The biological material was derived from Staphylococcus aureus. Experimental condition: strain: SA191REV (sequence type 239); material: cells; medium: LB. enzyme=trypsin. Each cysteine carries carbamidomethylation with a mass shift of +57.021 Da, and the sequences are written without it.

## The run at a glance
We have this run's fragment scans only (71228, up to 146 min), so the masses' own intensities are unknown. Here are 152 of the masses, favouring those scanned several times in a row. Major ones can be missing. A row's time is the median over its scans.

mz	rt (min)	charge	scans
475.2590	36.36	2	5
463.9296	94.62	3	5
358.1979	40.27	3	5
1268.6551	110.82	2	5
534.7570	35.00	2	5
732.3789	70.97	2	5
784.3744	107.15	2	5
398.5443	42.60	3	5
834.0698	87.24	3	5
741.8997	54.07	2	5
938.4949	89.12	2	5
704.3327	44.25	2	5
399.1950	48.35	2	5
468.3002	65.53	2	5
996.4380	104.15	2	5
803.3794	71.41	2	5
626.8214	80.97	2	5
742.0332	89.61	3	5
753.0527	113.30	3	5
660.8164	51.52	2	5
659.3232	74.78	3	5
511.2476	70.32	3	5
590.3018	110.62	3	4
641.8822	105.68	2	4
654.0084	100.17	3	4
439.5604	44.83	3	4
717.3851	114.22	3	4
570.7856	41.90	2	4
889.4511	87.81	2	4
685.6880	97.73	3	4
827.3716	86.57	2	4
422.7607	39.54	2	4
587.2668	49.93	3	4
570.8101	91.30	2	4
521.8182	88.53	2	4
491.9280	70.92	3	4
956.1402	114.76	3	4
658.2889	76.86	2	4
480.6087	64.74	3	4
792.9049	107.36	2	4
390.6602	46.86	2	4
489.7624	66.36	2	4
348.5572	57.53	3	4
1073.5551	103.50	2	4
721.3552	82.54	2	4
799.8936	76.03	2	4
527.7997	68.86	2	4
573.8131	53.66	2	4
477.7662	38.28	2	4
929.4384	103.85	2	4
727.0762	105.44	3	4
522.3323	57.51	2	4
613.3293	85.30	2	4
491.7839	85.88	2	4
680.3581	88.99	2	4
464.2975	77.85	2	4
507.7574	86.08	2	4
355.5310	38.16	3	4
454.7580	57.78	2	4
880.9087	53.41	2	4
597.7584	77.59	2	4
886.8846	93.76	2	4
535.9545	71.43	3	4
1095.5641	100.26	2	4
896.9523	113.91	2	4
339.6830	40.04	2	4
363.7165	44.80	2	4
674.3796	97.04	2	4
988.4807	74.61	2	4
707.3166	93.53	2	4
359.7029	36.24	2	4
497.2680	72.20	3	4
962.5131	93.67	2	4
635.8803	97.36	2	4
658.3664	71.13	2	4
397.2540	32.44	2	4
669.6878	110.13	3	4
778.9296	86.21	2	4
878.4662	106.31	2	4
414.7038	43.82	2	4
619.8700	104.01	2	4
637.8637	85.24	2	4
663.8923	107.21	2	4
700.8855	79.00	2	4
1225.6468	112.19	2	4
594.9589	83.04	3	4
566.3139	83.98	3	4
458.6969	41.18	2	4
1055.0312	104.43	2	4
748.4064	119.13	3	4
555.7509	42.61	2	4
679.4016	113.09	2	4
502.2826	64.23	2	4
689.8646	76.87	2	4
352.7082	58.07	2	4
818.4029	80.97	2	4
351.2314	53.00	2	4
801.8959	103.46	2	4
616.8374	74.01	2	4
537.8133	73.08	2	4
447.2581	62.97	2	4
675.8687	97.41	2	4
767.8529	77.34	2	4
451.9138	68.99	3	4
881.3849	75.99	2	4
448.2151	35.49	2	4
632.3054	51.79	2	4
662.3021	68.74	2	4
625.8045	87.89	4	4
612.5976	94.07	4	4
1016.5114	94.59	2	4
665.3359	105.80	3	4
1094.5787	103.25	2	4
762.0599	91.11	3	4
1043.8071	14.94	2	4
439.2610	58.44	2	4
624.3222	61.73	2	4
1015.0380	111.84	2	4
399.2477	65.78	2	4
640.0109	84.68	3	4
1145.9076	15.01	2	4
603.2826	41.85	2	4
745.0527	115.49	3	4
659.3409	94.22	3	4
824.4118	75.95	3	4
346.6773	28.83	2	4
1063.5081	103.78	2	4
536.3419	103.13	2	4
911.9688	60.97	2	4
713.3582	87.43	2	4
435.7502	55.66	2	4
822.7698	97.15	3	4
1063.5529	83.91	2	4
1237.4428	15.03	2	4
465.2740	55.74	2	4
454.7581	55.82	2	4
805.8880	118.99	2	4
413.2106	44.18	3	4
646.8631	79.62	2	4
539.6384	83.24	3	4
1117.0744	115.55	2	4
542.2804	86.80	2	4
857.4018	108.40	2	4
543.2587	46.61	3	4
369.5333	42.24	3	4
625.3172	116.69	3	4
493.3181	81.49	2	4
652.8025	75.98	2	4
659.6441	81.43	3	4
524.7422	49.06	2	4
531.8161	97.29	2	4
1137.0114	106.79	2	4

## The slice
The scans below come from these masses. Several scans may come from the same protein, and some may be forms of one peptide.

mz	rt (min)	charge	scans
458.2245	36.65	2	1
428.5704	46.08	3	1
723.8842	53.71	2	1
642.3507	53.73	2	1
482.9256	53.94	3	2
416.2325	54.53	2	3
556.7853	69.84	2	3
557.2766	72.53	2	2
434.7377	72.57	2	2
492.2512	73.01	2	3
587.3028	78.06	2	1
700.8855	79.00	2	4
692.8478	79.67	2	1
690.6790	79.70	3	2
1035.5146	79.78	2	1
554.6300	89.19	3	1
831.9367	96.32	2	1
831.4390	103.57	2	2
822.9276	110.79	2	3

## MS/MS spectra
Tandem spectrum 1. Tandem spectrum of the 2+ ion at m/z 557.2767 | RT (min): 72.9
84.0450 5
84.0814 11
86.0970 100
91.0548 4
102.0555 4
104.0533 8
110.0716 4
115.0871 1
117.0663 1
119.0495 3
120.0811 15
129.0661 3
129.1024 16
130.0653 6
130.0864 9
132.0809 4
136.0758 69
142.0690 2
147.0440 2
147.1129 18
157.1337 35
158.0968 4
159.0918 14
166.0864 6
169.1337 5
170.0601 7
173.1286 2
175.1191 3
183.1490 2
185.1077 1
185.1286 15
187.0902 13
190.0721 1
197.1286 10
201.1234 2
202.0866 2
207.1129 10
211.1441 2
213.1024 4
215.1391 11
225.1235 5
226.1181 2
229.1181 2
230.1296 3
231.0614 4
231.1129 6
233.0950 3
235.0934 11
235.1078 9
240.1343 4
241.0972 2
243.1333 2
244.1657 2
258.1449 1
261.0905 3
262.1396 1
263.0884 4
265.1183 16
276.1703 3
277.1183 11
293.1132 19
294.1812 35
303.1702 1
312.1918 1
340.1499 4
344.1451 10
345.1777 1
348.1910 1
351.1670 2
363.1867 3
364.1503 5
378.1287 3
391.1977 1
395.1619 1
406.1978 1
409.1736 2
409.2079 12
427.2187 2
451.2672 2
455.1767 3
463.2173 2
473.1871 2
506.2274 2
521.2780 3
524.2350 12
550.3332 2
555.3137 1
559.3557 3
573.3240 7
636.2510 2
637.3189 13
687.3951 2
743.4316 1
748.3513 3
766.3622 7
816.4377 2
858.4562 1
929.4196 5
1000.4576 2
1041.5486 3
Putative peptide: LAYEIN[Deamidated]DFK, confident, 99%
Fragment ions:
| m/z | ion |
|---|---|
| 84.0450 | imm. E-H2O |
| 84.0814 | imm. K-NH3 |
| 86.0970 | imm. L/I |
| 102.0555 | imm. E |
| 120.0811 | imm. F |
| 129.1024 | y1-H2O |
| 130.0864 | y1-NH3 |
| 136.0758 | imm. Y |
| 147.1129 | y1 |
| 157.1337 | a2 |
| 185.1286 | b2 |
| 201.1234 | int. IN[Deamidated]-CO |
| 207.1129 | int. AY-CO |
| 215.1391 | int. EI-CO |
| 225.1235 | int. EI-H2O |
| 229.1181 | int. IN[Deamidated] |
| 231.0614 | int. N[Deamidated]D |
| 235.1078 | int. AY |
| 243.1333 | int. EI |
| 265.1183 | int. YE-CO |
| 276.1703 | y2-H2O |
| 293.1132 | int. YE |
| 294.1812 | y2 |
| 344.1451 | int. IN[Deamidated]D |
| 348.1910 | b3 |
| 364.1503 | int. AYE |
| 378.1287 | int. N[Deamidated]DF |
| 391.1977 | y3-H2O |
| 406.1978 | int. YEI |
| 409.2079 | y3 |
| 473.1871 | int. EIN[Deamidated]D |
| 506.2274 | y4-H2O |
| 524.2350 | y4 |
| 637.3189 | y5 |
| 748.3513 | y6-H2O |
| 766.3622 | y6 |
| 929.4196 | y7 |
| 1000.4576 | y8 |

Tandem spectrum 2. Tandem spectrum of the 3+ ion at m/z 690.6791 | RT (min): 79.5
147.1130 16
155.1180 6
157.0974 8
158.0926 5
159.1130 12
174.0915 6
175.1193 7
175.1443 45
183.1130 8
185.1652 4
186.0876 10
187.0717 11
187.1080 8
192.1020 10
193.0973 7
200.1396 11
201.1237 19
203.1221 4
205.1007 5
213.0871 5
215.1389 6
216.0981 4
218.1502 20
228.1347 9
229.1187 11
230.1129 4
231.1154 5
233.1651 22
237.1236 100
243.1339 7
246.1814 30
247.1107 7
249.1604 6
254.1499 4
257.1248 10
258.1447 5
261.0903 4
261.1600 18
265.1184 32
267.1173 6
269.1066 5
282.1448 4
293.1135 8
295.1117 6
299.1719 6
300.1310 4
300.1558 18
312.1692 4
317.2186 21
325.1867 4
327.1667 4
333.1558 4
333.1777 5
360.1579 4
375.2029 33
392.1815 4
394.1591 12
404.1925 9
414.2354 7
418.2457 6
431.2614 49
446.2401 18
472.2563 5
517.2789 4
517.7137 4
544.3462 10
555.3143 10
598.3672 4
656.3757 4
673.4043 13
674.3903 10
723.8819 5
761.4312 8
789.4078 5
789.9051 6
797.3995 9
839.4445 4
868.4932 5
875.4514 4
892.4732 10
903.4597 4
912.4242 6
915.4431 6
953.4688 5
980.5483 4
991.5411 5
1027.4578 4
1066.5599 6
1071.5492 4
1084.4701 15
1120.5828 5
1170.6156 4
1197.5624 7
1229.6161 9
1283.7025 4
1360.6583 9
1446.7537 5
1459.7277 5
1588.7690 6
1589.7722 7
Putative peptide: TYEVMYIVRPNIEEDAK, confident, 99%
Fragment ions:
| m/z | ion |
|---|---|
| 147.1130 | y1 |
| 200.1396 | y2-H2O |
| 201.1237 | y2-NH3 |
| 218.1502 | y2 |
| 237.1236 | a2 |
| 247.1107 | b2-H2O |
| 265.1184 | b2 |
| 325.1867 | int. PNI |
| 333.1777 | y3 |
| 360.1579 | int. EVM |
| 392.1815 | int. YEV |
| 394.1591 | b3 |
| 723.8819 | y12++ |
| 789.4078 | y13++ |
| 789.9051 | y13++ M+1 |
| 903.4597 | y15++ |
| 915.4431 | y8 |
| 953.4688 | b16-H2O++ |
| 1071.5492 | y9 |
| 1170.6156 | y10 |
| 1283.7025 | y11 |
| 1446.7537 | y12 |

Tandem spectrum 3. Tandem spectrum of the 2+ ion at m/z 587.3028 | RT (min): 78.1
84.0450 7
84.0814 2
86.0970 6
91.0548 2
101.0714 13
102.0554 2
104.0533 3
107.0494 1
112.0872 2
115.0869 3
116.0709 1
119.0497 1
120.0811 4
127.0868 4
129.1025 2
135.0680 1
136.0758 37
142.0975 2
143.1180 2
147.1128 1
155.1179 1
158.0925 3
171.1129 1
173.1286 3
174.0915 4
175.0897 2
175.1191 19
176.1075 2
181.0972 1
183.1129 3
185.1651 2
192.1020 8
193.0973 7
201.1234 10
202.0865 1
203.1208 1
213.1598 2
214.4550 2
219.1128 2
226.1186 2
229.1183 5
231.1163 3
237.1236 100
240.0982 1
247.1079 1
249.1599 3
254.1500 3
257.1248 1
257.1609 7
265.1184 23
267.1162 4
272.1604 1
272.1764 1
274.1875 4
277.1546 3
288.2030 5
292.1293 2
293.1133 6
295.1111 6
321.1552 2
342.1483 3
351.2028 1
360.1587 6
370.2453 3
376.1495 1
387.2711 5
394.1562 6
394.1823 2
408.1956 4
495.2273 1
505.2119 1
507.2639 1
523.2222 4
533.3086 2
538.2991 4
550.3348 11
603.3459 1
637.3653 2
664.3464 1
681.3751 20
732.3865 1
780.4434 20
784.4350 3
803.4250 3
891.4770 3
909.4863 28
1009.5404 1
Compared with scan 2, the neutral mass is about 896.42 Da lighter. Shared peaks include that scan's b2. Moved by the same mass: scan 2's y9 to 175.1191 (y1 here), y10 to 274.1875 (y2 here), y11 to 387.2711 (y3 here), y12 to 550.3348 (y4 here).
Putative peptide: TYEVMYIVR, confident, 99%
Fragment ions:
| m/z | ion |
|---|---|
| 84.0450 | imm. E-H2O |
| 86.0970 | imm. L/I |
| 102.0554 | imm. E |
| 104.0533 | imm. M |
| 112.0872 | imm. R-NH3 |
| 136.0758 | imm. Y |
| 158.0925 | y1-NH3 |
| 175.1191 | y1 |
| 185.1651 | int. IV-CO |
| 201.1234 | int. EV-CO |
| 203.1208 | int. VM-CO |
| 213.1598 | int. IV |
| 229.1183 | int. EV |
| 231.1163 | int. VM |
| 237.1236 | a2 |
| 247.1079 | b2-H2O |
| 249.1599 | int. YI-CO |
| 257.1609 | y2-NH3 |
| 265.1184 | b2 |
| 267.1162 | int. MY-CO |
| 274.1875 | y2 |
| 277.1546 | int. YI |
| 293.1133 | int. YE |
| 295.1111 | int. MY |
| 342.1483 | int. EVM-H2O |
| 360.1587 | int. EVM |
| 370.2453 | y3-NH3 |
| 376.1495 | b3-H2O |
| 387.2711 | y3 |
| 394.1823 | int. VMY |
| 408.1956 | int. MYI |
| 507.2639 | int. VMYI |
| 523.2222 | int. YEVM |
| 533.3086 | y4-NH3 |
| 550.3348 | y4 |
| 664.3464 | y5-NH3 |
| 681.3751 | y5 |
| 780.4434 | y6 |
| 891.4770 | y7-H2O |
| 909.4863 | y7 |

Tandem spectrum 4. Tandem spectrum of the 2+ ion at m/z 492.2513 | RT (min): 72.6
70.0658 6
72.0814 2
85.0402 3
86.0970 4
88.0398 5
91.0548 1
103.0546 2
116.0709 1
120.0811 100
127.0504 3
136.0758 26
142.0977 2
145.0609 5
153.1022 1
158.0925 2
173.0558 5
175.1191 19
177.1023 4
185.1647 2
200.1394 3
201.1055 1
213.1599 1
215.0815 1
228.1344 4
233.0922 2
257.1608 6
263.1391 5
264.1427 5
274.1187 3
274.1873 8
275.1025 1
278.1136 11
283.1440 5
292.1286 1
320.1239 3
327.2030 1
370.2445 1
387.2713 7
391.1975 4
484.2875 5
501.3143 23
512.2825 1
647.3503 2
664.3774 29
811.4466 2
Putative peptide: DGFYNIVR, confident, 99%
Fragment ions:
| m/z | ion |
|---|---|
| 72.0814 | imm. V |
| 86.0970 | imm. L/I |
| 88.0398 | a1 |
| 120.0811 | imm. F |
| 136.0758 | imm. Y |
| 145.0609 | a2 |
| 158.0925 | y1-NH3 |
| 173.0558 | b2 |
| 175.1191 | y1 |
| 185.1647 | int. IV-CO |
| 200.1394 | int. NI-CO |
| 213.1599 | int. IV |
| 228.1344 | int. NI |
| 257.1608 | y2-NH3 |
| 274.1873 | y2 |
| 278.1136 | int. YN |
| 292.1286 | a3 |
| 320.1239 | b3 |
| 327.2030 | int. NIV |
| 370.2445 | y3-NH3 |
| 387.2713 | y3 |
| 391.1975 | int. YNI |
| 484.2875 | y4-NH3 |
| 501.3143 | y4 |
| 647.3503 | y5-NH3 |
| 664.3774 | y5 |
| 811.4466 | y6 |

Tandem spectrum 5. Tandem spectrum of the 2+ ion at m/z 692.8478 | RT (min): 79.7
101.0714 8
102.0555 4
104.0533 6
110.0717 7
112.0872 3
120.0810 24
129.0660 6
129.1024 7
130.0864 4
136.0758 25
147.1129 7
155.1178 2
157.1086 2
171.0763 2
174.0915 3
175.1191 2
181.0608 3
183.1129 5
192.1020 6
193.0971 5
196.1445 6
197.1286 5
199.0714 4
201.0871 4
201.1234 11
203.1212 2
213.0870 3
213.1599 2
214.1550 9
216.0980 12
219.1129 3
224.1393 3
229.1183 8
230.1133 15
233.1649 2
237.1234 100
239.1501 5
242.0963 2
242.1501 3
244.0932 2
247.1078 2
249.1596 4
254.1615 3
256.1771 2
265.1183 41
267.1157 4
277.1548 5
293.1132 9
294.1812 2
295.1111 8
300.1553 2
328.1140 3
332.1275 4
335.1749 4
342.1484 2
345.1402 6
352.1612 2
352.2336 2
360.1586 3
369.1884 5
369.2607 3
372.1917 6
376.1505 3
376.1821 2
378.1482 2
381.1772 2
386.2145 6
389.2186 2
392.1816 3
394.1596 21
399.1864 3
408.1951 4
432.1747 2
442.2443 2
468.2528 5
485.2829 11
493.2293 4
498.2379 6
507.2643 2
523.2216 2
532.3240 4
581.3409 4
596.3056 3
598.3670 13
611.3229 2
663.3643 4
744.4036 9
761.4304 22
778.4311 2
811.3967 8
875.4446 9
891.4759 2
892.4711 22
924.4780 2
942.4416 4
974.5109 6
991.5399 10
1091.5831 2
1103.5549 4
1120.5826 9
Against scan 3, this peptide measures about 211.09 Da heavier. The peaks in common include that scan's b2. Shifted by that mass: scan 3's y1 to 386.2145 (y3 here), y2 to 485.2829 (y4 here), y3 to 598.3670 (y5 here), y4 to 761.4304 (y6 here), y5 to 892.4711 (y7 here).
Putative peptide: TYEVMYIVRPN, confident, 99%
Fragment ions:
| m/z | ion |
|---|---|
| 102.0555 | imm. E |
| 104.0533 | imm. M |
| 112.0872 | imm. R-NH3 |
| 136.0758 | imm. Y |
| 201.1234 | int. EV-CO |
| 213.0870 | y2-NH3 |
| 213.1599 | int. IV |
| 229.1183 | int. EV |
| 230.1133 | y2 |
| 237.1234 | a2 |
| 247.1078 | b2-H2O |
| 249.1596 | int. YI-CO |
| 254.1615 | int. RP |
| 256.1771 | int. VR |
| 265.1183 | b2 |
| 267.1157 | int. MY-CO |
| 277.1548 | int. YI |
| 293.1132 | int. YE |
| 295.1111 | int. MY |
| 342.1484 | int. EVM-H2O |
| 360.1586 | int. EVM |
| 369.1884 | y3-NH3 |
| 369.2607 | int. IVR |
| 376.1505 | b3-H2O |
| 386.2145 | y3 |
| 392.1816 | int. YEV |
| 394.1596 | b3 |
| 408.1951 | int. MYI |
| 468.2528 | y4-NH3 |
| 485.2829 | y4 |
| 493.2293 | b4 |
| 507.2643 | int. VMYI |
| 523.2216 | int. YEVM |
| 532.3240 | int. YIVR |
| 581.3409 | y5-NH3 |
| 598.3670 | y5 |
| 744.4036 | y6-NH3 |
| 761.4304 | y6 |
| 875.4446 | y7-NH3 |
| 892.4711 | y7 |
| 974.5109 | y8-NH3 |
| 991.5399 | y8 |
| 1103.5549 | y9-NH3 |
| 1120.5826 | y9 |

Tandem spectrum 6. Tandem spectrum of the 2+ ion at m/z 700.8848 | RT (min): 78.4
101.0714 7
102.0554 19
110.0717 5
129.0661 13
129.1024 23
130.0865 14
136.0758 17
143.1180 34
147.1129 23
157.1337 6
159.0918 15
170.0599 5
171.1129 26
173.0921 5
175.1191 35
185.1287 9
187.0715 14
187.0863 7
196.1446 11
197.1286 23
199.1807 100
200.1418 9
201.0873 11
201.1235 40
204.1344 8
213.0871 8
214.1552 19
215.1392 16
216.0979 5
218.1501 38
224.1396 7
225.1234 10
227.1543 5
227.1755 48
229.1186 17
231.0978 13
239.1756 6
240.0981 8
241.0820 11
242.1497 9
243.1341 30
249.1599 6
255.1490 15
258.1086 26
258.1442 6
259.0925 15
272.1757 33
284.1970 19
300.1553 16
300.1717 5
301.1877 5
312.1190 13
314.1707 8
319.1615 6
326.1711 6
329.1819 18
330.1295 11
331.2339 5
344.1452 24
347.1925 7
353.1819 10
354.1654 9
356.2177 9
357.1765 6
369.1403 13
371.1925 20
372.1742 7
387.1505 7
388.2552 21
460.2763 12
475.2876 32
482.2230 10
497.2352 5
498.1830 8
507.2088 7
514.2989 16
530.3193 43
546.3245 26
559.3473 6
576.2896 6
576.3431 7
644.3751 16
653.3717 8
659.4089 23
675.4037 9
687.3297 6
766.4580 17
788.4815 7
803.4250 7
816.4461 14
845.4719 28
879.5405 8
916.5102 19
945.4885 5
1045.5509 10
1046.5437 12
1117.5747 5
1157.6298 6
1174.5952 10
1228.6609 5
Putative peptide: GILATEGAEVLEAK, confident, 99%
Fragment ions:
| m/z | ion |
|---|---|
| 102.0554 | imm. E |
| 129.1024 | y1-H2O |
| 130.0865 | y1-NH3 |
| 143.1180 | a2 |
| 147.1129 | y1 |
| 171.1129 | b2 |
| 201.1235 | y2-NH3 |
| 218.1501 | y2 |
| 284.1970 | b3 |
| 329.1819 | y3-H2O |
| 347.1925 | y3 |
| 460.2763 | y4 |
| 559.3473 | y5 |
| 816.4461 | y8 |
| 945.4885 | y9 |
| 1046.5437 | y10 |
| 1117.5747 | y11 |

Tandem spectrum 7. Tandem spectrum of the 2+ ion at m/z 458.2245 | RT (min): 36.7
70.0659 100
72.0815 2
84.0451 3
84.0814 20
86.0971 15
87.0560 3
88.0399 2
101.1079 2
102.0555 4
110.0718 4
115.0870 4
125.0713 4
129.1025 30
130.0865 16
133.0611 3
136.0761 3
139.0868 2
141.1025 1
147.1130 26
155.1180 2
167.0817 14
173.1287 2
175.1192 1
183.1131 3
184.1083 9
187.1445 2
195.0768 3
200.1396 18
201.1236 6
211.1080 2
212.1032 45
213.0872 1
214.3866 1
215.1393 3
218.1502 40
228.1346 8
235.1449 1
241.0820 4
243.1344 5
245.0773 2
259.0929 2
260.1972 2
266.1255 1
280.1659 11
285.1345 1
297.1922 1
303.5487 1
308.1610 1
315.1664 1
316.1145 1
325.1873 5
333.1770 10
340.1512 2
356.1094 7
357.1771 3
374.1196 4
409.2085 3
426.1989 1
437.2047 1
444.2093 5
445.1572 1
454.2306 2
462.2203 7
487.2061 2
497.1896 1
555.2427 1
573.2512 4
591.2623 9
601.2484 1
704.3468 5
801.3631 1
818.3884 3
Against scan 2, the neutral mass is about 1154.58 Da lighter. Shared peaks include that scan's y1, y2 and y3.
Putative peptide: PNIEEDAK, confident, 99%
Fragment ions:
| m/z | ion |
|---|---|
| 70.0659 | imm. P |
| 84.0451 | imm. E-H2O |
| 84.0814 | imm. K-NH3 |
| 86.0971 | imm. L/I |
| 87.0560 | imm. N |
| 88.0399 | imm. D |
| 101.1079 | imm. K |
| 102.0555 | imm. E |
| 129.1025 | y1-H2O |
| 130.0865 | y1-NH3 |
| 147.1130 | y1 |
| 184.1083 | a2 |
| 195.0768 | b2-NH3 |
| 200.1396 | y2-H2O |
| 201.1236 | y2-NH3 |
| 212.1032 | b2 |
| 215.1393 | int. IE-CO |
| 218.1502 | y2 |
| 228.1346 | int. NI |
| 241.0820 | int. EE-H2O |
| 243.1344 | int. IE |
| 245.0773 | int. ED |
| 259.0929 | int. EE |
| 297.1922 | a3 |
| 308.1610 | b3-NH3 |
| 315.1664 | y3-H2O |
| 316.1145 | int. EDA |
| 325.1873 | b3 |
| 333.1770 | y3 |
| 356.1094 | int. EED-H2O |
| 357.1771 | int. NIE |
| 374.1196 | int. EED |
| 437.2047 | b4-NH3 |
| 444.2093 | y4-H2O |
| 445.1572 | int. EEDA |
| 454.2306 | b4 |
| 462.2203 | y4 |
| 487.2061 | int. IEED |
| 573.2512 | y5-H2O |
| 591.2623 | y5 |
| 704.3468 | y6 |
| 801.3631 | y7-NH3 |
| 818.3884 | y7 |

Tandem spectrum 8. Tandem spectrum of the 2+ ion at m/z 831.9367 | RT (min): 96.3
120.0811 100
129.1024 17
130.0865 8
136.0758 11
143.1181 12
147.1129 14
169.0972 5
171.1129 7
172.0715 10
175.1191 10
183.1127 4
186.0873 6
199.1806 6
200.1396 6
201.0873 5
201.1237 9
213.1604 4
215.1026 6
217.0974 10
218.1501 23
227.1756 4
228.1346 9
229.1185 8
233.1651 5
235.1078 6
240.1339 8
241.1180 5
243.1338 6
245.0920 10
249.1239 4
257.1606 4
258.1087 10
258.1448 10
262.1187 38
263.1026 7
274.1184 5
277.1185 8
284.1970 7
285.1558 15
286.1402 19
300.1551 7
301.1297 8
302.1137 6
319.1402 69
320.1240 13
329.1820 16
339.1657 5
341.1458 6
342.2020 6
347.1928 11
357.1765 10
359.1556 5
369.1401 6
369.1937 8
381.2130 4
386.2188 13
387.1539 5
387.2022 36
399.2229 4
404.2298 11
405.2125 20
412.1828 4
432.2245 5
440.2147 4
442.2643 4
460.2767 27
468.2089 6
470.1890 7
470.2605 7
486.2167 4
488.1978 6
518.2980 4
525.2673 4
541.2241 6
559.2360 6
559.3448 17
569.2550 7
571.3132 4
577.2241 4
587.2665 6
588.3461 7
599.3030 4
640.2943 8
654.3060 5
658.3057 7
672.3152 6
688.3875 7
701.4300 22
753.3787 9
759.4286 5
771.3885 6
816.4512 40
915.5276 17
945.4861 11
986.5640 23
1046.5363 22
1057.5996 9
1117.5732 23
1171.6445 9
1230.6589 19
Putative peptide: FNGILATEGAEVLEAK via the M+1 peak, fairly confident, 90%
Fragment ions:
| m/z | ion |
|---|---|
| 120.0811 | imm. F |
| 129.1024 | y1-H2O |
| 130.0865 | y1-NH3 |
| 143.1181 | int. GI-CO |
| 147.1129 | y1 |
| 171.1129 | int. GI |
| 172.0715 | int. NG |
| 199.1806 | int. IL-CO |
| 200.1396 | y2-H2O |
| 201.0873 | int. AE |
| 201.1237 | y2-NH3 |
| 213.1604 | int. VL |
| 218.1501 | y2 |
| 227.1756 | int. IL |
| 229.1185 | int. EV |
| 243.1338 | int. LE |
| 245.0920 | b2-NH3 |
| 258.1087 | int. EGA |
| 262.1187 | b2 |
| 284.1970 | int. GIL |
| 285.1558 | int. NGI |
| 300.1551 | int. AEV |
| 301.1297 | b3-H2O |
| 302.1137 | b3-NH3 |
| 319.1402 | b3 |
| 329.1820 | y3-H2O |
| 342.2020 | int. EVL |
| 347.1928 | y3 |
| 357.1765 | int. GAEV |
| 359.1556 | int. ATEG |
| 387.1539 | int. EGAE |
| 404.2298 | a4 |
| 432.2245 | b4 |
| 442.2643 | y4-H2O |
| 460.2767 | y4 |
| 559.3448 | y5 |
| 688.3875 | y6 |
| 759.4286 | y7 |
| 816.4512 | y8 |
| 945.4861 | y9 |
| 1046.5363 | y10 |
| 1117.5732 | y11 |
| 1230.6589 | y12 |

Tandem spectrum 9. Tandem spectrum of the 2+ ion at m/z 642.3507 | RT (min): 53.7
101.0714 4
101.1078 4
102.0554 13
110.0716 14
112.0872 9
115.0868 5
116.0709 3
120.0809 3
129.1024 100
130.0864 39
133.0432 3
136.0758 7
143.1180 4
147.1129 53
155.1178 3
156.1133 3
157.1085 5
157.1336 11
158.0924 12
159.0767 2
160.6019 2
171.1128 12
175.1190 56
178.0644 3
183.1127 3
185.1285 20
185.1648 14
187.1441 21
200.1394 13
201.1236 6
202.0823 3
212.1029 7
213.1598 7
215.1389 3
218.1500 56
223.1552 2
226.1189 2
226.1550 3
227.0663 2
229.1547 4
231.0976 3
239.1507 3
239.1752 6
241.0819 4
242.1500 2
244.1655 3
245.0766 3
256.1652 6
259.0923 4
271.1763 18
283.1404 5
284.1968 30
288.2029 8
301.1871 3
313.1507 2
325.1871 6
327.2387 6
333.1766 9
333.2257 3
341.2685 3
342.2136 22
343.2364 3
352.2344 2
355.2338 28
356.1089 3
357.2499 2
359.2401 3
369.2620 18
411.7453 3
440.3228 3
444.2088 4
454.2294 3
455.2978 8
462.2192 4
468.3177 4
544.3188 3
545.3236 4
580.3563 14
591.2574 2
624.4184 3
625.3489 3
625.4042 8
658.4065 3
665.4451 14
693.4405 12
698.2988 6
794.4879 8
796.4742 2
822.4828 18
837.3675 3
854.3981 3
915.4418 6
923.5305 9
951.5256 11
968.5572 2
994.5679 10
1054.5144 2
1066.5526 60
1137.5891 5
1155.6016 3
Relative to scan 7, the neutral mass is about 368.25 Da heavier. Recurring here: that scan's y1, y2, y3, y4 and y5. Shifted by that mass: that scan's b2 to 580.3563 (b5 here), b3 to 693.4405 (b6 here), b4 to 822.4828 (b7 here).
Putative peptide: IVRPNIEEDAK, confident, 99%
Fragment ions:
| m/z | ion |
|---|---|
| 101.1078 | imm. K |
| 102.0554 | imm. E |
| 112.0872 | imm. R-NH3 |
| 129.1024 | y1-H2O |
| 130.0864 | y1-NH3 |
| 147.1129 | y1 |
| 185.1648 | a2 |
| 200.1394 | y2-H2O |
| 201.1236 | y2-NH3 |
| 213.1598 | b2 |
| 218.1500 | y2 |
| 325.1871 | int. PNI |
| 333.1766 | y3 |
| 341.2685 | a3 |
| 352.2344 | b3-NH3 |
| 369.2620 | b3 |
| 411.7453 | b7++ |
| 444.2088 | y4-H2O |
| 454.2294 | int. PNIE |
| 462.2192 | y4 |
| 580.3563 | b5 |
| 591.2574 | y5 |
| 665.4451 | a6 |
| 693.4405 | b6 |
| 698.2988 | int. PNIEED |
| 794.4879 | a7 |
| 822.4828 | b7 |
| 915.4418 | y8 |
| 923.5305 | a8 |
| 951.5256 | b8 |
| 1054.5144 | y9-NH3 |
| 1066.5526 | b9 |
| 1137.5891 | b10 |

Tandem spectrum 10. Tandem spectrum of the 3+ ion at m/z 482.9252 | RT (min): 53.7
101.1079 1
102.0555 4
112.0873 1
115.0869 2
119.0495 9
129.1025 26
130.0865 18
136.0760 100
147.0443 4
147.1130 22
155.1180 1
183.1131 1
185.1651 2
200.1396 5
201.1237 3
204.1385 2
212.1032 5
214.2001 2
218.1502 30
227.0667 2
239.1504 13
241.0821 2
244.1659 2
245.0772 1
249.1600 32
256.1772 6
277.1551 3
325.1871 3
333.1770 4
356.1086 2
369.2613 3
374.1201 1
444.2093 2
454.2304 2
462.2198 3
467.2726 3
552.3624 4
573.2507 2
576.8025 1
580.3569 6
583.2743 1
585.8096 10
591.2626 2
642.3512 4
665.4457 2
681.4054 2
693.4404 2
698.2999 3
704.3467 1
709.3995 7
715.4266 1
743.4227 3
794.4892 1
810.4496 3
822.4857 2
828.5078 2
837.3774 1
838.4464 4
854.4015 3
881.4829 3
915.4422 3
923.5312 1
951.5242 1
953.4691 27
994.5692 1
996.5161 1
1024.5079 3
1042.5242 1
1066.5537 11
Compared with scan 9, the neutral mass is about 163.07 Da heavier. The peaks in common include scan 9's y1, y2, y3, y4, y5 and y8. Shifted by that mass: that scan's b5 to 743.4227 (b6 here).
Putative peptide: YIVRPNIEEDAK, confident, 99%
Fragment ions:
| m/z | ion |
|---|---|
| 101.1079 | imm. K |
| 102.0555 | imm. E |
| 112.0873 | imm. R-NH3 |
| 129.1025 | y1-H2O |
| 130.0865 | y1-NH3 |
| 136.0760 | imm. Y |
| 147.1130 | y1 |
| 200.1396 | y2-H2O |
| 201.1237 | y2-NH3 |
| 212.1032 | int. PN |
| 218.1502 | y2 |
| 227.0667 | int. ED-H2O |
| 245.0772 | int. ED |
| 249.1600 | a2 |
| 256.1772 | int. VR |
| 277.1551 | b2 |
| 325.1871 | int. PNI |
| 333.1770 | y3 |
| 356.1086 | int. EED-H2O |
| 369.2613 | int. IVR |
| 374.1201 | int. EED |
| 444.2093 | y4-H2O |
| 454.2304 | int. PNIE |
| 462.2198 | y4 |
| 467.2726 | int. VRPN |
| 573.2507 | y5-H2O |
| 576.8025 | y10-H2O++ |
| 583.2743 | int. PNIEE |
| 585.8096 | y10++ |
| 591.2626 | y5 |
| 642.3512 | y11++ |
| 698.2999 | int. PNIEED |
| 704.3467 | y6 |
| 715.4266 | a6 |
| 743.4227 | b6 |
| 915.4422 | y8 |

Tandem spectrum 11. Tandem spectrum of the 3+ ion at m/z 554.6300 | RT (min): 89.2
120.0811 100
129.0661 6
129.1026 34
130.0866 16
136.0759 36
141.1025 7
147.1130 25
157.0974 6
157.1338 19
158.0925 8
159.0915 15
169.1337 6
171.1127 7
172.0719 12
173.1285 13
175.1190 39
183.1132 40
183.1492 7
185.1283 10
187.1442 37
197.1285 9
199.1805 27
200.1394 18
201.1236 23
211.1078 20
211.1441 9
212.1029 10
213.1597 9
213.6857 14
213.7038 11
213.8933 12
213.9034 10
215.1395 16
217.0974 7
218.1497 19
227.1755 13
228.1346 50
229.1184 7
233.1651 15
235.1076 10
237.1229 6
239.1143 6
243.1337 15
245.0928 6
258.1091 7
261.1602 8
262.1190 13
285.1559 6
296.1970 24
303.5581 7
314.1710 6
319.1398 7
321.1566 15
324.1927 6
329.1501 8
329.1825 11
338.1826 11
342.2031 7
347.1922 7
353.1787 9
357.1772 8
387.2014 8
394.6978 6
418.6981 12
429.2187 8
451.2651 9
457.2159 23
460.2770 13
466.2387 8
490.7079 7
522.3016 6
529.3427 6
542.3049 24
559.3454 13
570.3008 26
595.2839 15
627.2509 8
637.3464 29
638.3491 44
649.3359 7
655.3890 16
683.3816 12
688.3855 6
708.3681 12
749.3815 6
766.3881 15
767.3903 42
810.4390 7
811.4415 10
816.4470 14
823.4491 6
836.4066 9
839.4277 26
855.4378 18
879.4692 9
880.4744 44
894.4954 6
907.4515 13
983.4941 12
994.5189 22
Relative to scan 6, this peptide measures about 261.11 Da heavier. The peaks in common include scan 6's y1, y2, y3, y4, y5 and y8.
Putative peptide: FNGILATEGAEVLEAK, confident, 99%
Fragment ions:
| m/z | ion |
|---|---|
| 120.0811 | imm. F |
| 129.1026 | y1-H2O |
| 130.0866 | y1-NH3 |
| 147.1130 | y1 |
| 200.1394 | y2-H2O |
| 201.1236 | y2-NH3 |
| 218.1497 | y2 |
| 245.0928 | b2-NH3 |
| 262.1190 | b2 |
| 319.1398 | b3 |
| 329.1825 | y3-H2O |
| 347.1922 | y3 |
| 460.2770 | y4 |
| 559.3454 | y5 |
| 688.3855 | y6 |
| 816.4470 | y8 |
Looks chimeric with: LNIEWIYR, 2+, precursor 553.80. Ions: y1 175.1190, b2 228.1346, y2 338.1826, y3 451.2651, y4 637.3464, y5 766.3881, y6 879.4692

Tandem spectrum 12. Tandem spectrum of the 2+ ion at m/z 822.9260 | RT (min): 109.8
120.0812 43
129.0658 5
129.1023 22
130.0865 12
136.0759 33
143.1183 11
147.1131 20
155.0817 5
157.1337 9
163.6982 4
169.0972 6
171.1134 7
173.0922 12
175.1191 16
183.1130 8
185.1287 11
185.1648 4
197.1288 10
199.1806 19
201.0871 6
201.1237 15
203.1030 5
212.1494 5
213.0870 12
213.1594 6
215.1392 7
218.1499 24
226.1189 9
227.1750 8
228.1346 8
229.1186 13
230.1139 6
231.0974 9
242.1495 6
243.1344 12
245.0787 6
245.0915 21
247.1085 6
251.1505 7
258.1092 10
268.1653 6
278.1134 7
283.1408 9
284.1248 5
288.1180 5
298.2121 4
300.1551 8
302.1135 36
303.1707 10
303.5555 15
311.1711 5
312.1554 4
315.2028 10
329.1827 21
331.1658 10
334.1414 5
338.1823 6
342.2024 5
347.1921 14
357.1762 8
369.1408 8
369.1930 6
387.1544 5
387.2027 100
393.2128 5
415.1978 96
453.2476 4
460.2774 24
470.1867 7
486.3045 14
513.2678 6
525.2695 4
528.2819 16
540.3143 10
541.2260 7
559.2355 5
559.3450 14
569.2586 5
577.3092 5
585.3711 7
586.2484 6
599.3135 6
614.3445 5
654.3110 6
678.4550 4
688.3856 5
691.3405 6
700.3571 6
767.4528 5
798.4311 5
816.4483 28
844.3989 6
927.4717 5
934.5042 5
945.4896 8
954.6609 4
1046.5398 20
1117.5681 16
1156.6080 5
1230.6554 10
Relative to scan 11, this peptide measures about 17.03 Da lighter. The peaks in common include that scan's y1, y2, y3, y4, y5, y6 and y8. Moved by the same mass: scan 11's b2 to 245.0915, b3 to 302.1135.
Putative peptide: FN[Ammonia-loss]GILATEGAEVLEAK, leaning, 75%
Fragment ions:
| m/z | ion |
|---|---|
| 120.0812 | imm. F |
| 129.0658 | int. GA |
| 129.1023 | y1-H2O |
| 130.0865 | y1-NH3 |
| 143.1183 | int. GI-CO |
| 147.1131 | y1 |
| 155.0817 | int. AT-H2O |
| 157.1337 | int. LA-CO |
| 171.1134 | int. GI |
| 173.0922 | int. AT |
| 185.1287 | int. LA |
| 185.1648 | int. VL-CO |
| 199.1806 | int. IL-CO |
| 201.0871 | int. AE |
| 201.1237 | y2-NH3 |
| 203.1030 | int. TE-CO |
| 213.0870 | int. TE-H2O |
| 213.1594 | int. VL |
| 215.1392 | int. LE-CO |
| 218.1499 | y2 |
| 227.1750 | int. IL |
| 229.1186 | int. EV |
| 231.0974 | int. TE |
| 243.1344 | int. LE |
| 245.0915 | b2 |
| 258.1092 | int. EGA |
| 288.1180 | int. TEG |
| 298.2121 | int. ILA |
| 300.1551 | int. AEV |
| 302.1135 | b3 |
| 329.1827 | y3-H2O |
| 342.2024 | int. EVL |
| 347.1921 | y3 |
| 357.1762 | int. GAEV |
| 387.2027 | a4 |
| 415.1978 | b4 |
| 460.2774 | y4 |
| 528.2819 | b5 |
| 559.3450 | y5 |
| 599.3135 | b6 |
| 688.3856 | y6 |
| 700.3571 | b7 |
| 798.4311 | y8-H2O |
| 816.4483 | y8 |
| 927.4717 | y9-H2O |
| 945.4896 | y9 |
| 1046.5398 | y10 |
| 1117.5681 | y11 |
| 1230.6554 | y12 |

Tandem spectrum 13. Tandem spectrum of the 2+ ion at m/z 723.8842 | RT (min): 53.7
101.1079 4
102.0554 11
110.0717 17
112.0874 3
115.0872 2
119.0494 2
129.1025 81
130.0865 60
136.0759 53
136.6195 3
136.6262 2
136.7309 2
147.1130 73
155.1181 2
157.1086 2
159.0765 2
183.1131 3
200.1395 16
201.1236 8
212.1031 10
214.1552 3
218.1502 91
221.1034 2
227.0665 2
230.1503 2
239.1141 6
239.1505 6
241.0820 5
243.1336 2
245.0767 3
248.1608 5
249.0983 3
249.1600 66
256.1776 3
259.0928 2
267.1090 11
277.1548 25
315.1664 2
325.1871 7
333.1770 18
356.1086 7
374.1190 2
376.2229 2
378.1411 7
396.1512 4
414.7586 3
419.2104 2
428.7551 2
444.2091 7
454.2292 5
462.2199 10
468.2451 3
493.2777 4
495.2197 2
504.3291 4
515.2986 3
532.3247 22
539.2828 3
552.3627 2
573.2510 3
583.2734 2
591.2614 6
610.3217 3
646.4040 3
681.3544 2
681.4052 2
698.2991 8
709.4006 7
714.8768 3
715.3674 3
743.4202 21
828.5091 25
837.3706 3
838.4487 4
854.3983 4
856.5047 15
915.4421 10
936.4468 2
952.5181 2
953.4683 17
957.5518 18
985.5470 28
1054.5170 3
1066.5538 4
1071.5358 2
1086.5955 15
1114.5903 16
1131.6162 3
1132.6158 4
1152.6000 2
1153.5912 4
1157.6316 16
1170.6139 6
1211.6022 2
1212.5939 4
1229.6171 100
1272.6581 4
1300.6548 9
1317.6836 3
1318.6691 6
The same neutral mass as scan 10, at another charge and at about the same time. The peaks in common include scan 10's b2, b6, y1, y2, y3, y4, y5 and y8.
Putative peptide: YIVRPNIEEDAK, confident, 99%
Fragment ions:
| m/z | ion |
|---|---|
| 101.1079 | imm. K |
| 102.0554 | imm. E |
| 112.0874 | imm. R-NH3 |
| 129.1025 | y1-H2O |
| 130.0865 | y1-NH3 |
| 136.0759 | imm. Y |
| 147.1130 | y1 |
| 200.1395 | y2-H2O |
| 201.1236 | y2-NH3 |
| 212.1031 | int. PN |
| 218.1502 | y2 |
| 227.0665 | int. ED-H2O |
| 241.0820 | int. EE-H2O |
| 243.1336 | int. IE |
| 245.0767 | int. ED |
| 249.1600 | a2 |
| 256.1776 | int. VR |
| 259.0928 | int. EE |
| 277.1548 | b2 |
| 315.1664 | y3-H2O |
| 325.1871 | int. PNI |
| 333.1770 | y3 |
| 356.1086 | int. EED-H2O |
| 374.1190 | int. EED |
| 376.2229 | b3 |
| 428.7551 | b7++ |
| 444.2091 | y4-H2O |
| 454.2292 | int. PNIE |
| 462.2199 | y4 |
| 493.2777 | b8++ |
| 504.3291 | a4 |
| 515.2986 | b4-NH3 |
| 532.3247 | b4 |
| 573.2510 | y5-H2O |
| 583.2734 | int. PNIEE |
| 591.2614 | y5 |
| 698.2991 | int. PNIEED |
| 714.8768 | precursor-H2O++ |
| 715.3674 | precursor-NH3++ |
| 743.4202 | b6 |
| 828.5091 | a7 |
| 856.5047 | b7 |
| 915.4421 | y8 |
| 957.5518 | a8 |
| 985.5470 | b8 |
| 1054.5170 | y9-NH3 |
| 1071.5358 | y9 |
| 1086.5955 | a9 |
| 1114.5903 | b9 |
| 1152.6000 | y10-H2O |
| 1153.5912 | y10-NH3 |
| 1170.6139 | y10 |
| 1211.6022 | b10-H2O |
| 1212.5939 | b10-NH3 |
| 1229.6171 | b10 |
| 1272.6581 | a11 |
| 1300.6548 | b11 |

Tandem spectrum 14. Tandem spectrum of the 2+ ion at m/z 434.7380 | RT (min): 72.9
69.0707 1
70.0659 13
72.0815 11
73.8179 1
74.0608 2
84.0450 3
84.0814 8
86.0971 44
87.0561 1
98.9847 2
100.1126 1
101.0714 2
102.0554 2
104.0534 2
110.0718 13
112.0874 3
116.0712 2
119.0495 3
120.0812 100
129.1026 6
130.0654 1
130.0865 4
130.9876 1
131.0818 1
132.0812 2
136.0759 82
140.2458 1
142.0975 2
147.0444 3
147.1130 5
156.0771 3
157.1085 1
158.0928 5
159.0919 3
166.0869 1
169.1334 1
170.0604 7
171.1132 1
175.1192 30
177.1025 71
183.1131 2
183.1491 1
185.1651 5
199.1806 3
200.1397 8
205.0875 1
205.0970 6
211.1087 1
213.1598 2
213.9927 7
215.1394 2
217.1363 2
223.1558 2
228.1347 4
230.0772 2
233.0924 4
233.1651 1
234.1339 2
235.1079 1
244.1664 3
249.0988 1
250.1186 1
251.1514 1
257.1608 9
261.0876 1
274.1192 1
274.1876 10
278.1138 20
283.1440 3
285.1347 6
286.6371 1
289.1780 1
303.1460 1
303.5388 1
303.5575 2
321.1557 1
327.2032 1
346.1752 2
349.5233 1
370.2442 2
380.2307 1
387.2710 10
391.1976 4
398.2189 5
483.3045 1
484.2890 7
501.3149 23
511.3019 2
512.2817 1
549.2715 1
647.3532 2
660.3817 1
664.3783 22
Against scan 4, the neutral mass is about 115.03 Da lighter. Recurring here: that scan's y1, y2, y3, y4 and y5. Shifted by that mass: scan 4's b3 to 205.0970 (b2 here).
Putative peptide: GFYNIVR, confident, 98%
Fragment ions:
| m/z | ion |
|---|---|
| 72.0815 | imm. V |
| 86.0971 | imm. L/I |
| 87.0561 | imm. N |
| 112.0874 | imm. R-NH3 |
| 120.0812 | imm. F |
| 136.0759 | imm. Y |
| 157.1085 | y1-H2O |
| 158.0928 | y1-NH3 |
| 175.1192 | y1 |
| 177.1025 | a2 |
| 185.1651 | int. IV-CO |
| 200.1397 | int. NI-CO |
| 205.0970 | b2 |
| 213.1598 | int. IV |
| 228.1347 | int. NI |
| 250.1186 | int. YN-CO |
| 257.1608 | y2-NH3 |
| 274.1876 | y2 |
| 278.1138 | int. YN |
| 327.2032 | int. NIV |
| 370.2442 | y3-NH3 |
| 387.2710 | y3 |
| 391.1976 | int. YNI |
| 483.3045 | y4-H2O |
| 484.2890 | y4-NH3 |
| 501.3149 | y4 |
| 647.3532 | y5-NH3 |
| 664.3783 | y5 |

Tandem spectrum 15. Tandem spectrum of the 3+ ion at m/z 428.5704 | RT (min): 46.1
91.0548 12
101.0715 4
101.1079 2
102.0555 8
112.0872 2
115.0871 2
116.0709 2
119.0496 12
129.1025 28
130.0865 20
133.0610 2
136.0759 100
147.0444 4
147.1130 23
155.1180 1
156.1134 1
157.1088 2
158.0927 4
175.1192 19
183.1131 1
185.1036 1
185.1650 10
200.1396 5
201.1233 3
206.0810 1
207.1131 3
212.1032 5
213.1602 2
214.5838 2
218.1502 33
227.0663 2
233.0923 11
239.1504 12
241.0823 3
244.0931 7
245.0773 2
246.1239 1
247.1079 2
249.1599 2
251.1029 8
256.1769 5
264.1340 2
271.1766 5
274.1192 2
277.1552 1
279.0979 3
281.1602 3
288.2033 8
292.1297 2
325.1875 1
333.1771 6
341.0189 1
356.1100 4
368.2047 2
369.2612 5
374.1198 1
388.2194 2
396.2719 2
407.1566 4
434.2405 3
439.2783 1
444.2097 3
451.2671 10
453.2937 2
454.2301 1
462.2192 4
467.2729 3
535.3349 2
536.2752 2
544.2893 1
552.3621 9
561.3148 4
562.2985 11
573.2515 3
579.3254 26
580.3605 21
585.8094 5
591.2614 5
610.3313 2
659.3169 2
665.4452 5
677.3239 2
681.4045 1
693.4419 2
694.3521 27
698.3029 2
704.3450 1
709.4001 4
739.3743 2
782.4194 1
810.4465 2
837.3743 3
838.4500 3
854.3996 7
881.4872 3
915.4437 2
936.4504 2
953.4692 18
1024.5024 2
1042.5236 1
The same neutral mass as scan 9, at another charge, but 8 min earlier. Shared peaks include that scan's b5, b6, y1, y2, y3, y4, y5 and y8.
Putative peptide: IVRPNIEEDAK, confident, 99%
Fragment ions:
| m/z | ion |
|---|---|
| 101.1079 | imm. K |
| 102.0555 | imm. E |
| 112.0872 | imm. R-NH3 |
| 129.1025 | y1-H2O |
| 130.0865 | y1-NH3 |
| 147.1130 | y1 |
| 185.1650 | a2 |
| 200.1396 | y2-H2O |
| 201.1233 | y2-NH3 |
| 213.1602 | b2 |
| 218.1502 | y2 |
| 325.1875 | int. PNI |
| 333.1771 | y3 |
| 356.1100 | int. EED-H2O |
| 368.2047 | int. RPN |
| 369.2612 | b3 |
| 374.1198 | int. EED |
| 444.2097 | y4-H2O |
| 454.2301 | int. PNIE |
| 462.2192 | y4 |
| 467.2729 | int. VRPN |
| 536.2752 | y9++ |
| 552.3621 | a5 |
| 573.2515 | y5-H2O |
| 580.3605 | b5 |
| 585.8094 | y10++ |
| 591.2614 | y5 |
| 665.4452 | a6 |
| 693.4419 | b6 |
| 698.3029 | int. PNIEED |
| 704.3450 | y6 |
| 915.4437 | y8 |

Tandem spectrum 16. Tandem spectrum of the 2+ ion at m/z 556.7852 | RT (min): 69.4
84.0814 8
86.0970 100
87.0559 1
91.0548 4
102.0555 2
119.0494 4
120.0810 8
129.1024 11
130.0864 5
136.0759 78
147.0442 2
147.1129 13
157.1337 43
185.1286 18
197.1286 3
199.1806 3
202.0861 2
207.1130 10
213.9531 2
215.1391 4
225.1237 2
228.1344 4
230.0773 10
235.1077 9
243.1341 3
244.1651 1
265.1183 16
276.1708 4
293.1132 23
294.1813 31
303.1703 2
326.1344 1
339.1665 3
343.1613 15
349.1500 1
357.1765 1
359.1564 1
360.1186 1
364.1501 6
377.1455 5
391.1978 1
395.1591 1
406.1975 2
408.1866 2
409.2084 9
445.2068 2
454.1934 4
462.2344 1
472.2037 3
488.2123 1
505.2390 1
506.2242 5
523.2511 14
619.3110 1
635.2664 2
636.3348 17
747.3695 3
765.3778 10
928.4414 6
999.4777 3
Against scan 1, this peptide measures about 0.98 Da lighter. The peaks in common include that scan's b2, y1, y2 and y3. Shifted by that mass: scan 1's y4 to 523.2511, y5 to 636.3348, y6 to 765.3778, y7 to 928.4414, y8 to 999.4777.
Putative peptide: LAYEINDFK, confident, 99%
Fragment ions:
| m/z | ion |
|---|---|
| 84.0814 | imm. K-NH3 |
| 86.0970 | imm. L/I |
| 87.0559 | imm. N |
| 102.0555 | imm. E |
| 120.0810 | imm. F |
| 129.1024 | y1-H2O |
| 130.0864 | y1-NH3 |
| 136.0759 | imm. Y |
| 147.1129 | y1 |
| 157.1337 | a2 |
| 185.1286 | b2 |
| 207.1130 | int. AY-CO |
| 215.1391 | int. EI-CO |
| 225.1237 | int. EI-H2O |
| 228.1344 | int. IN |
| 230.0773 | int. ND |
| 235.1077 | int. AY |
| 243.1341 | int. EI |
| 265.1183 | int. YE-CO |
| 276.1708 | y2-H2O |
| 293.1132 | int. YE |
| 294.1813 | y2 |
| 339.1665 | int. EIN-H2O |
| 343.1613 | int. IND |
| 357.1765 | int. EIN |
| 364.1501 | int. AYE |
| 377.1455 | int. NDF |
| 391.1978 | y3-H2O |
| 406.1975 | int. YEI |
| 409.2084 | y3 |
| 472.2037 | int. EIND |
| 505.2390 | y4-H2O |
| 506.2242 | y4-NH3 |
| 523.2511 | y4 |
| 619.3110 | y5-NH3 |
| 636.3348 | y5 |
| 747.3695 | y6-H2O |
| 765.3778 | y6 |
| 928.4414 | y7 |
| 999.4777 | y8 |

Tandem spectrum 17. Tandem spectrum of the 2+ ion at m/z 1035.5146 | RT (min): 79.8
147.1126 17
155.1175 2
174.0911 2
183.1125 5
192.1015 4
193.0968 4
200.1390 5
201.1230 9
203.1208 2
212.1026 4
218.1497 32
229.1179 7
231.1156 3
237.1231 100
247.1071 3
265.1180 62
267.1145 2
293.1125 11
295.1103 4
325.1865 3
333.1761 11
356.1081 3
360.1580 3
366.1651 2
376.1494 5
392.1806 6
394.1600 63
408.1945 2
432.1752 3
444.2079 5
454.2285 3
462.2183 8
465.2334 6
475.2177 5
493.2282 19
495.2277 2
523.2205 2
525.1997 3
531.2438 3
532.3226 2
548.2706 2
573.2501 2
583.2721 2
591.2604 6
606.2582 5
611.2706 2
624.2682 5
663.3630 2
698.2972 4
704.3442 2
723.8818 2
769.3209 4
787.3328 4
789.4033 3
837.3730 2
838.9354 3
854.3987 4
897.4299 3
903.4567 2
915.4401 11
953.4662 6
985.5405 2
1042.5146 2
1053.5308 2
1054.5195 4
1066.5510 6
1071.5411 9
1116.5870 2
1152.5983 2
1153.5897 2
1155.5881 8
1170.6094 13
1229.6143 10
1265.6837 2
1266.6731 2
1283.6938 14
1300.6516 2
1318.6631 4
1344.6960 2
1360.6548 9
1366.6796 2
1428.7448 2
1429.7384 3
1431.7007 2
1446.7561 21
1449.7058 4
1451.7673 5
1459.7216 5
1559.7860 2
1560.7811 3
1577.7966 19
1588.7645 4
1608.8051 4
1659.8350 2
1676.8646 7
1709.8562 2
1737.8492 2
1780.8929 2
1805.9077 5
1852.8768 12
The same neutral mass as scan 2, in a different charge state and at about the same time. Shared peaks include scan 2's y8, y9, y10, y11, y12, y12++, y13++ and y15++.
Putative peptide: TYEVMYIVRPNIEEDAK, confident, 99%
Fragment ions:
| m/z | ion |
|---|---|
| 147.1126 | y1 |
| 200.1390 | y2-H2O |
| 201.1230 | y2-NH3 |
| 203.1208 | int. VM-CO |
| 212.1026 | int. PN |
| 218.1497 | y2 |
| 229.1179 | int. EV |
| 231.1156 | int. VM |
| 237.1231 | a2 |
| 247.1071 | b2-H2O |
| 265.1180 | b2 |
| 267.1145 | int. MY-CO |
| 293.1125 | int. YE |
| 295.1103 | int. MY |
| 325.1865 | int. PNI |
| 333.1761 | y3 |
| 360.1580 | int. EVM |
| 366.1651 | a3 |
| 376.1494 | b3-H2O |
| 392.1806 | int. YEV |
| 394.1600 | b3 |
| 408.1945 | int. MYI |
| 444.2079 | y4-H2O |
| 454.2285 | int. PNIE |
| 462.2183 | y4 |
| 465.2334 | a4 |
| 475.2177 | b4-H2O |
| 493.2282 | b4 |
| 523.2205 | int. YEVM |
| 532.3226 | int. YIVR |
| 573.2501 | y5-H2O |
| 583.2721 | int. PNIEE |
| 591.2604 | y5 |
| 606.2582 | b5-H2O |
| 624.2682 | b5 |
| 698.2972 | int. PNIEED |
| 704.3442 | y6 |
| 723.8818 | y12++ |
| 769.3209 | b6-H2O |
| 787.3328 | b6 |
| 789.4033 | y13++ |
| 838.9354 | y14++ |
| 897.4299 | y8-H2O |
| 903.4567 | y15++ |
| 915.4401 | y8 |
| 1053.5308 | y9-H2O |
| 1054.5195 | y9-NH3 |
| 1071.5411 | y9 |
| 1152.5983 | y10-H2O |
| 1153.5897 | y10-NH3 |
| 1155.5881 | b9 |
| 1170.6094 | y10 |
| 1265.6837 | y11-H2O |
| 1266.6731 | y11-NH3 |
| 1283.6938 | y11 |
| 1366.6796 | b11 |
| 1428.7448 | y12-H2O |
| 1429.7384 | y12-NH3 |
| 1446.7561 | y12 |
| 1559.7860 | y13-H2O |
| 1560.7811 | y13-NH3 |
| 1577.7966 | y13 |
| 1608.8051 | b13 |
| 1659.8350 | y14-NH3 |
| 1676.8646 | y14 |
| 1709.8562 | a14 |
| 1737.8492 | b14 |
| 1805.9077 | y15 |
| 1852.8768 | b15 |

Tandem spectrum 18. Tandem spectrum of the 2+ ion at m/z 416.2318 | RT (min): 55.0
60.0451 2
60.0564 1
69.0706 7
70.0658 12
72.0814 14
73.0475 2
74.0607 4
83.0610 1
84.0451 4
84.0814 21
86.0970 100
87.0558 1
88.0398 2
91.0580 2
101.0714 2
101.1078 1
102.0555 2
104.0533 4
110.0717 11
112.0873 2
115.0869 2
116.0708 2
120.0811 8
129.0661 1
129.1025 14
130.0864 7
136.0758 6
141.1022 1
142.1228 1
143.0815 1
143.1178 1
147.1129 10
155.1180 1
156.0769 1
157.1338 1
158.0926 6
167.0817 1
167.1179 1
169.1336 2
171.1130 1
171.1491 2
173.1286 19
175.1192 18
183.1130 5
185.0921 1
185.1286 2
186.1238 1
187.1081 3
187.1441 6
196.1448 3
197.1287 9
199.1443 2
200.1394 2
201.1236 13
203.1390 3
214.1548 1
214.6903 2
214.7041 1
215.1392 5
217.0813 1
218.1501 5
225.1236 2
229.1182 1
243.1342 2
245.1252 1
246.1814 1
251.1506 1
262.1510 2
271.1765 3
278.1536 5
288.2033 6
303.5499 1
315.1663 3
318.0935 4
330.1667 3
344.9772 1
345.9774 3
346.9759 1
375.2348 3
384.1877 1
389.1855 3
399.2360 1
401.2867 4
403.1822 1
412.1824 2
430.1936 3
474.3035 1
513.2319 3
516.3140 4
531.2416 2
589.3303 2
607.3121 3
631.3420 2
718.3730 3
Putative peptide: ISDDIIR, confident, 99%
Fragment ions:
| m/z | ion |
|---|---|
| 60.0451 | imm. S |
| 86.0970 | imm. L/I |
| 88.0398 | imm. D |
| 112.0873 | imm. R-NH3 |
| 158.0926 | y1-NH3 |
| 173.1286 | a2 |
| 175.1192 | y1 |
| 183.1130 | b2-H2O |
| 201.1236 | b2 |
| 229.1182 | int. DI |
| 271.1765 | y2-NH3 |
| 288.2033 | y2 |
| 318.0935 | int. SDD |
| 401.2867 | y3 |
| 516.3140 | y4 |
| 631.3420 | y5 |
| 718.3730 | y6 |

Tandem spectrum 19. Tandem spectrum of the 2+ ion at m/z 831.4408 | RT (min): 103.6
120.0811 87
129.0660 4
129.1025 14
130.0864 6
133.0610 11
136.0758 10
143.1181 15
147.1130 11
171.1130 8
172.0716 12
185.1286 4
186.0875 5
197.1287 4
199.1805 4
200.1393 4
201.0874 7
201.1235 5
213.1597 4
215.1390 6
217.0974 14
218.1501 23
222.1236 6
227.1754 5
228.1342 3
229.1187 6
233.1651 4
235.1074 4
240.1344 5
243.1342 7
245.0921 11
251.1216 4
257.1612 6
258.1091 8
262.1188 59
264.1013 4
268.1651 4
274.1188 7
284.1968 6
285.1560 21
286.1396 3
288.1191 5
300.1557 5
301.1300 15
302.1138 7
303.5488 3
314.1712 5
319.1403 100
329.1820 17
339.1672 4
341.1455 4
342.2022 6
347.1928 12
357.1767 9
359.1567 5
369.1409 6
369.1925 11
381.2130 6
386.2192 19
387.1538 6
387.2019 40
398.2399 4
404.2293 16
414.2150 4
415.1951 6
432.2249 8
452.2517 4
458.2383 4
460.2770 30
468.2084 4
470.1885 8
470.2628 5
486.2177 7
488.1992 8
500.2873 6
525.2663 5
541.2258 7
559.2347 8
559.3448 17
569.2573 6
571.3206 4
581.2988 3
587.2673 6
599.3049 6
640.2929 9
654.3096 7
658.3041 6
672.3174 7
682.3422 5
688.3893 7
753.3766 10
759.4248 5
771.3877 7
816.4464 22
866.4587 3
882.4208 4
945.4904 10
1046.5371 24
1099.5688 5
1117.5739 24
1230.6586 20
The same neutral mass as scan 11, in a different charge state, but 14 min later. Shared peaks include that scan's b3, y1, y2, y3, y4, y5, y6 and y8.
Putative peptide: FNGILATEGAEVLEAK, confident, 99%
Fragment ions:
| m/z | ion |
|---|---|
| 120.0811 | imm. F |
| 129.0660 | int. GA |
| 129.1025 | y1-H2O |
| 130.0864 | y1-NH3 |
| 143.1181 | int. GI-CO |
| 147.1130 | y1 |
| 171.1130 | int. GI |
| 172.0716 | int. NG |
| 185.1286 | int. LA |
| 199.1805 | int. IL-CO |
| 200.1393 | y2-H2O |
| 201.0874 | int. AE |
| 201.1235 | y2-NH3 |
| 213.1597 | int. VL |
| 215.1390 | int. LE-CO |
| 218.1501 | y2 |
| 227.1754 | int. IL |
| 229.1187 | int. EV |
| 243.1342 | int. LE |
| 245.0921 | b2-NH3 |
| 258.1091 | int. EGA |
| 262.1188 | b2 |
| 284.1968 | int. GIL |
| 285.1560 | int. NGI |
| 288.1191 | int. TEG |
| 300.1557 | int. AEV |
| 301.1300 | b3-H2O |
| 302.1138 | b3-NH3 |
| 314.1712 | int. LEA |
| 319.1403 | b3 |
| 329.1820 | y3-H2O |
| 342.2022 | int. EVL |
| 347.1928 | y3 |
| 357.1767 | int. GAEV |
| 359.1567 | int. ATEG |
| 387.1538 | int. EGAE |
| 398.2399 | int. NGIL |
| 404.2293 | a4 |
| 414.2150 | b4-H2O |
| 415.1951 | b4-NH3 |
| 432.2249 | b4 |
| 460.2770 | y4 |
| 559.3448 | y5 |
| 688.3893 | y6 |
| 759.4248 | y7 |
| 816.4464 | y8 |
| 945.4904 | y9 |
| 1046.5371 | y10 |
| 1099.5688 | y11-H2O |
| 1117.5739 | y11 |
| 1230.6586 | y12 |

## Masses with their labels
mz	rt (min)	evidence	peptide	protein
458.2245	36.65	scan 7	PNIEEDAK	rpsF
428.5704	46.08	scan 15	IVRPNIEEDAK	rpsF
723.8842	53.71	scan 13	YIVRPNIEEDAK	rpsF
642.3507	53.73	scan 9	IVRPNIEEDAK	rpsF
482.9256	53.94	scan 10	YIVRPNIEEDAK	rpsF
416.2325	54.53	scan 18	ISDDIIR	rpsF
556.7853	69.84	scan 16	LAYEINDFK	rpsF
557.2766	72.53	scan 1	LAYEIN[Deamidated]DFK	rpsF
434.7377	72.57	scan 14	GFYNIVR	rpsF
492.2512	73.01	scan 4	DGFYNIVR	rpsF
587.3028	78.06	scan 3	TYEVMYIVR	rpsF
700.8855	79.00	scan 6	GILATEGAEVLEAK	rpsF
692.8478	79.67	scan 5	TYEVMYIVRPN	rpsF
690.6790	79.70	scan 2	TYEVMYIVRPNIEEDAK	rpsF
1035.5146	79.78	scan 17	TYEVMYIVRPNIEEDAK	rpsF
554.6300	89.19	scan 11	FNGILATEGAEVLEAK	rpsF
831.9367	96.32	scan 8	FNGILATEGAEVLEAK via the M+1 peak	rpsF
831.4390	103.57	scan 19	FNGILATEGAEVLEAK	rpsF
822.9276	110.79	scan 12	FN[Ammonia-loss]GILATEGAEVLEAK (uncertain)	rpsF, if the peptide is right

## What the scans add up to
- Scans 1, 2, 3, 4, 5, 6, 7, 8, 9, 10, 11, 13, 14, 15, 16, 17, 18 and 19: 12 peptides of Small ribosomal subunit protein bS6 (rpsF, P66595). These scans cover residues 3-19, 26-41, 48-64 and 82-88 of its 98 residues. Scan 12 may belong here too.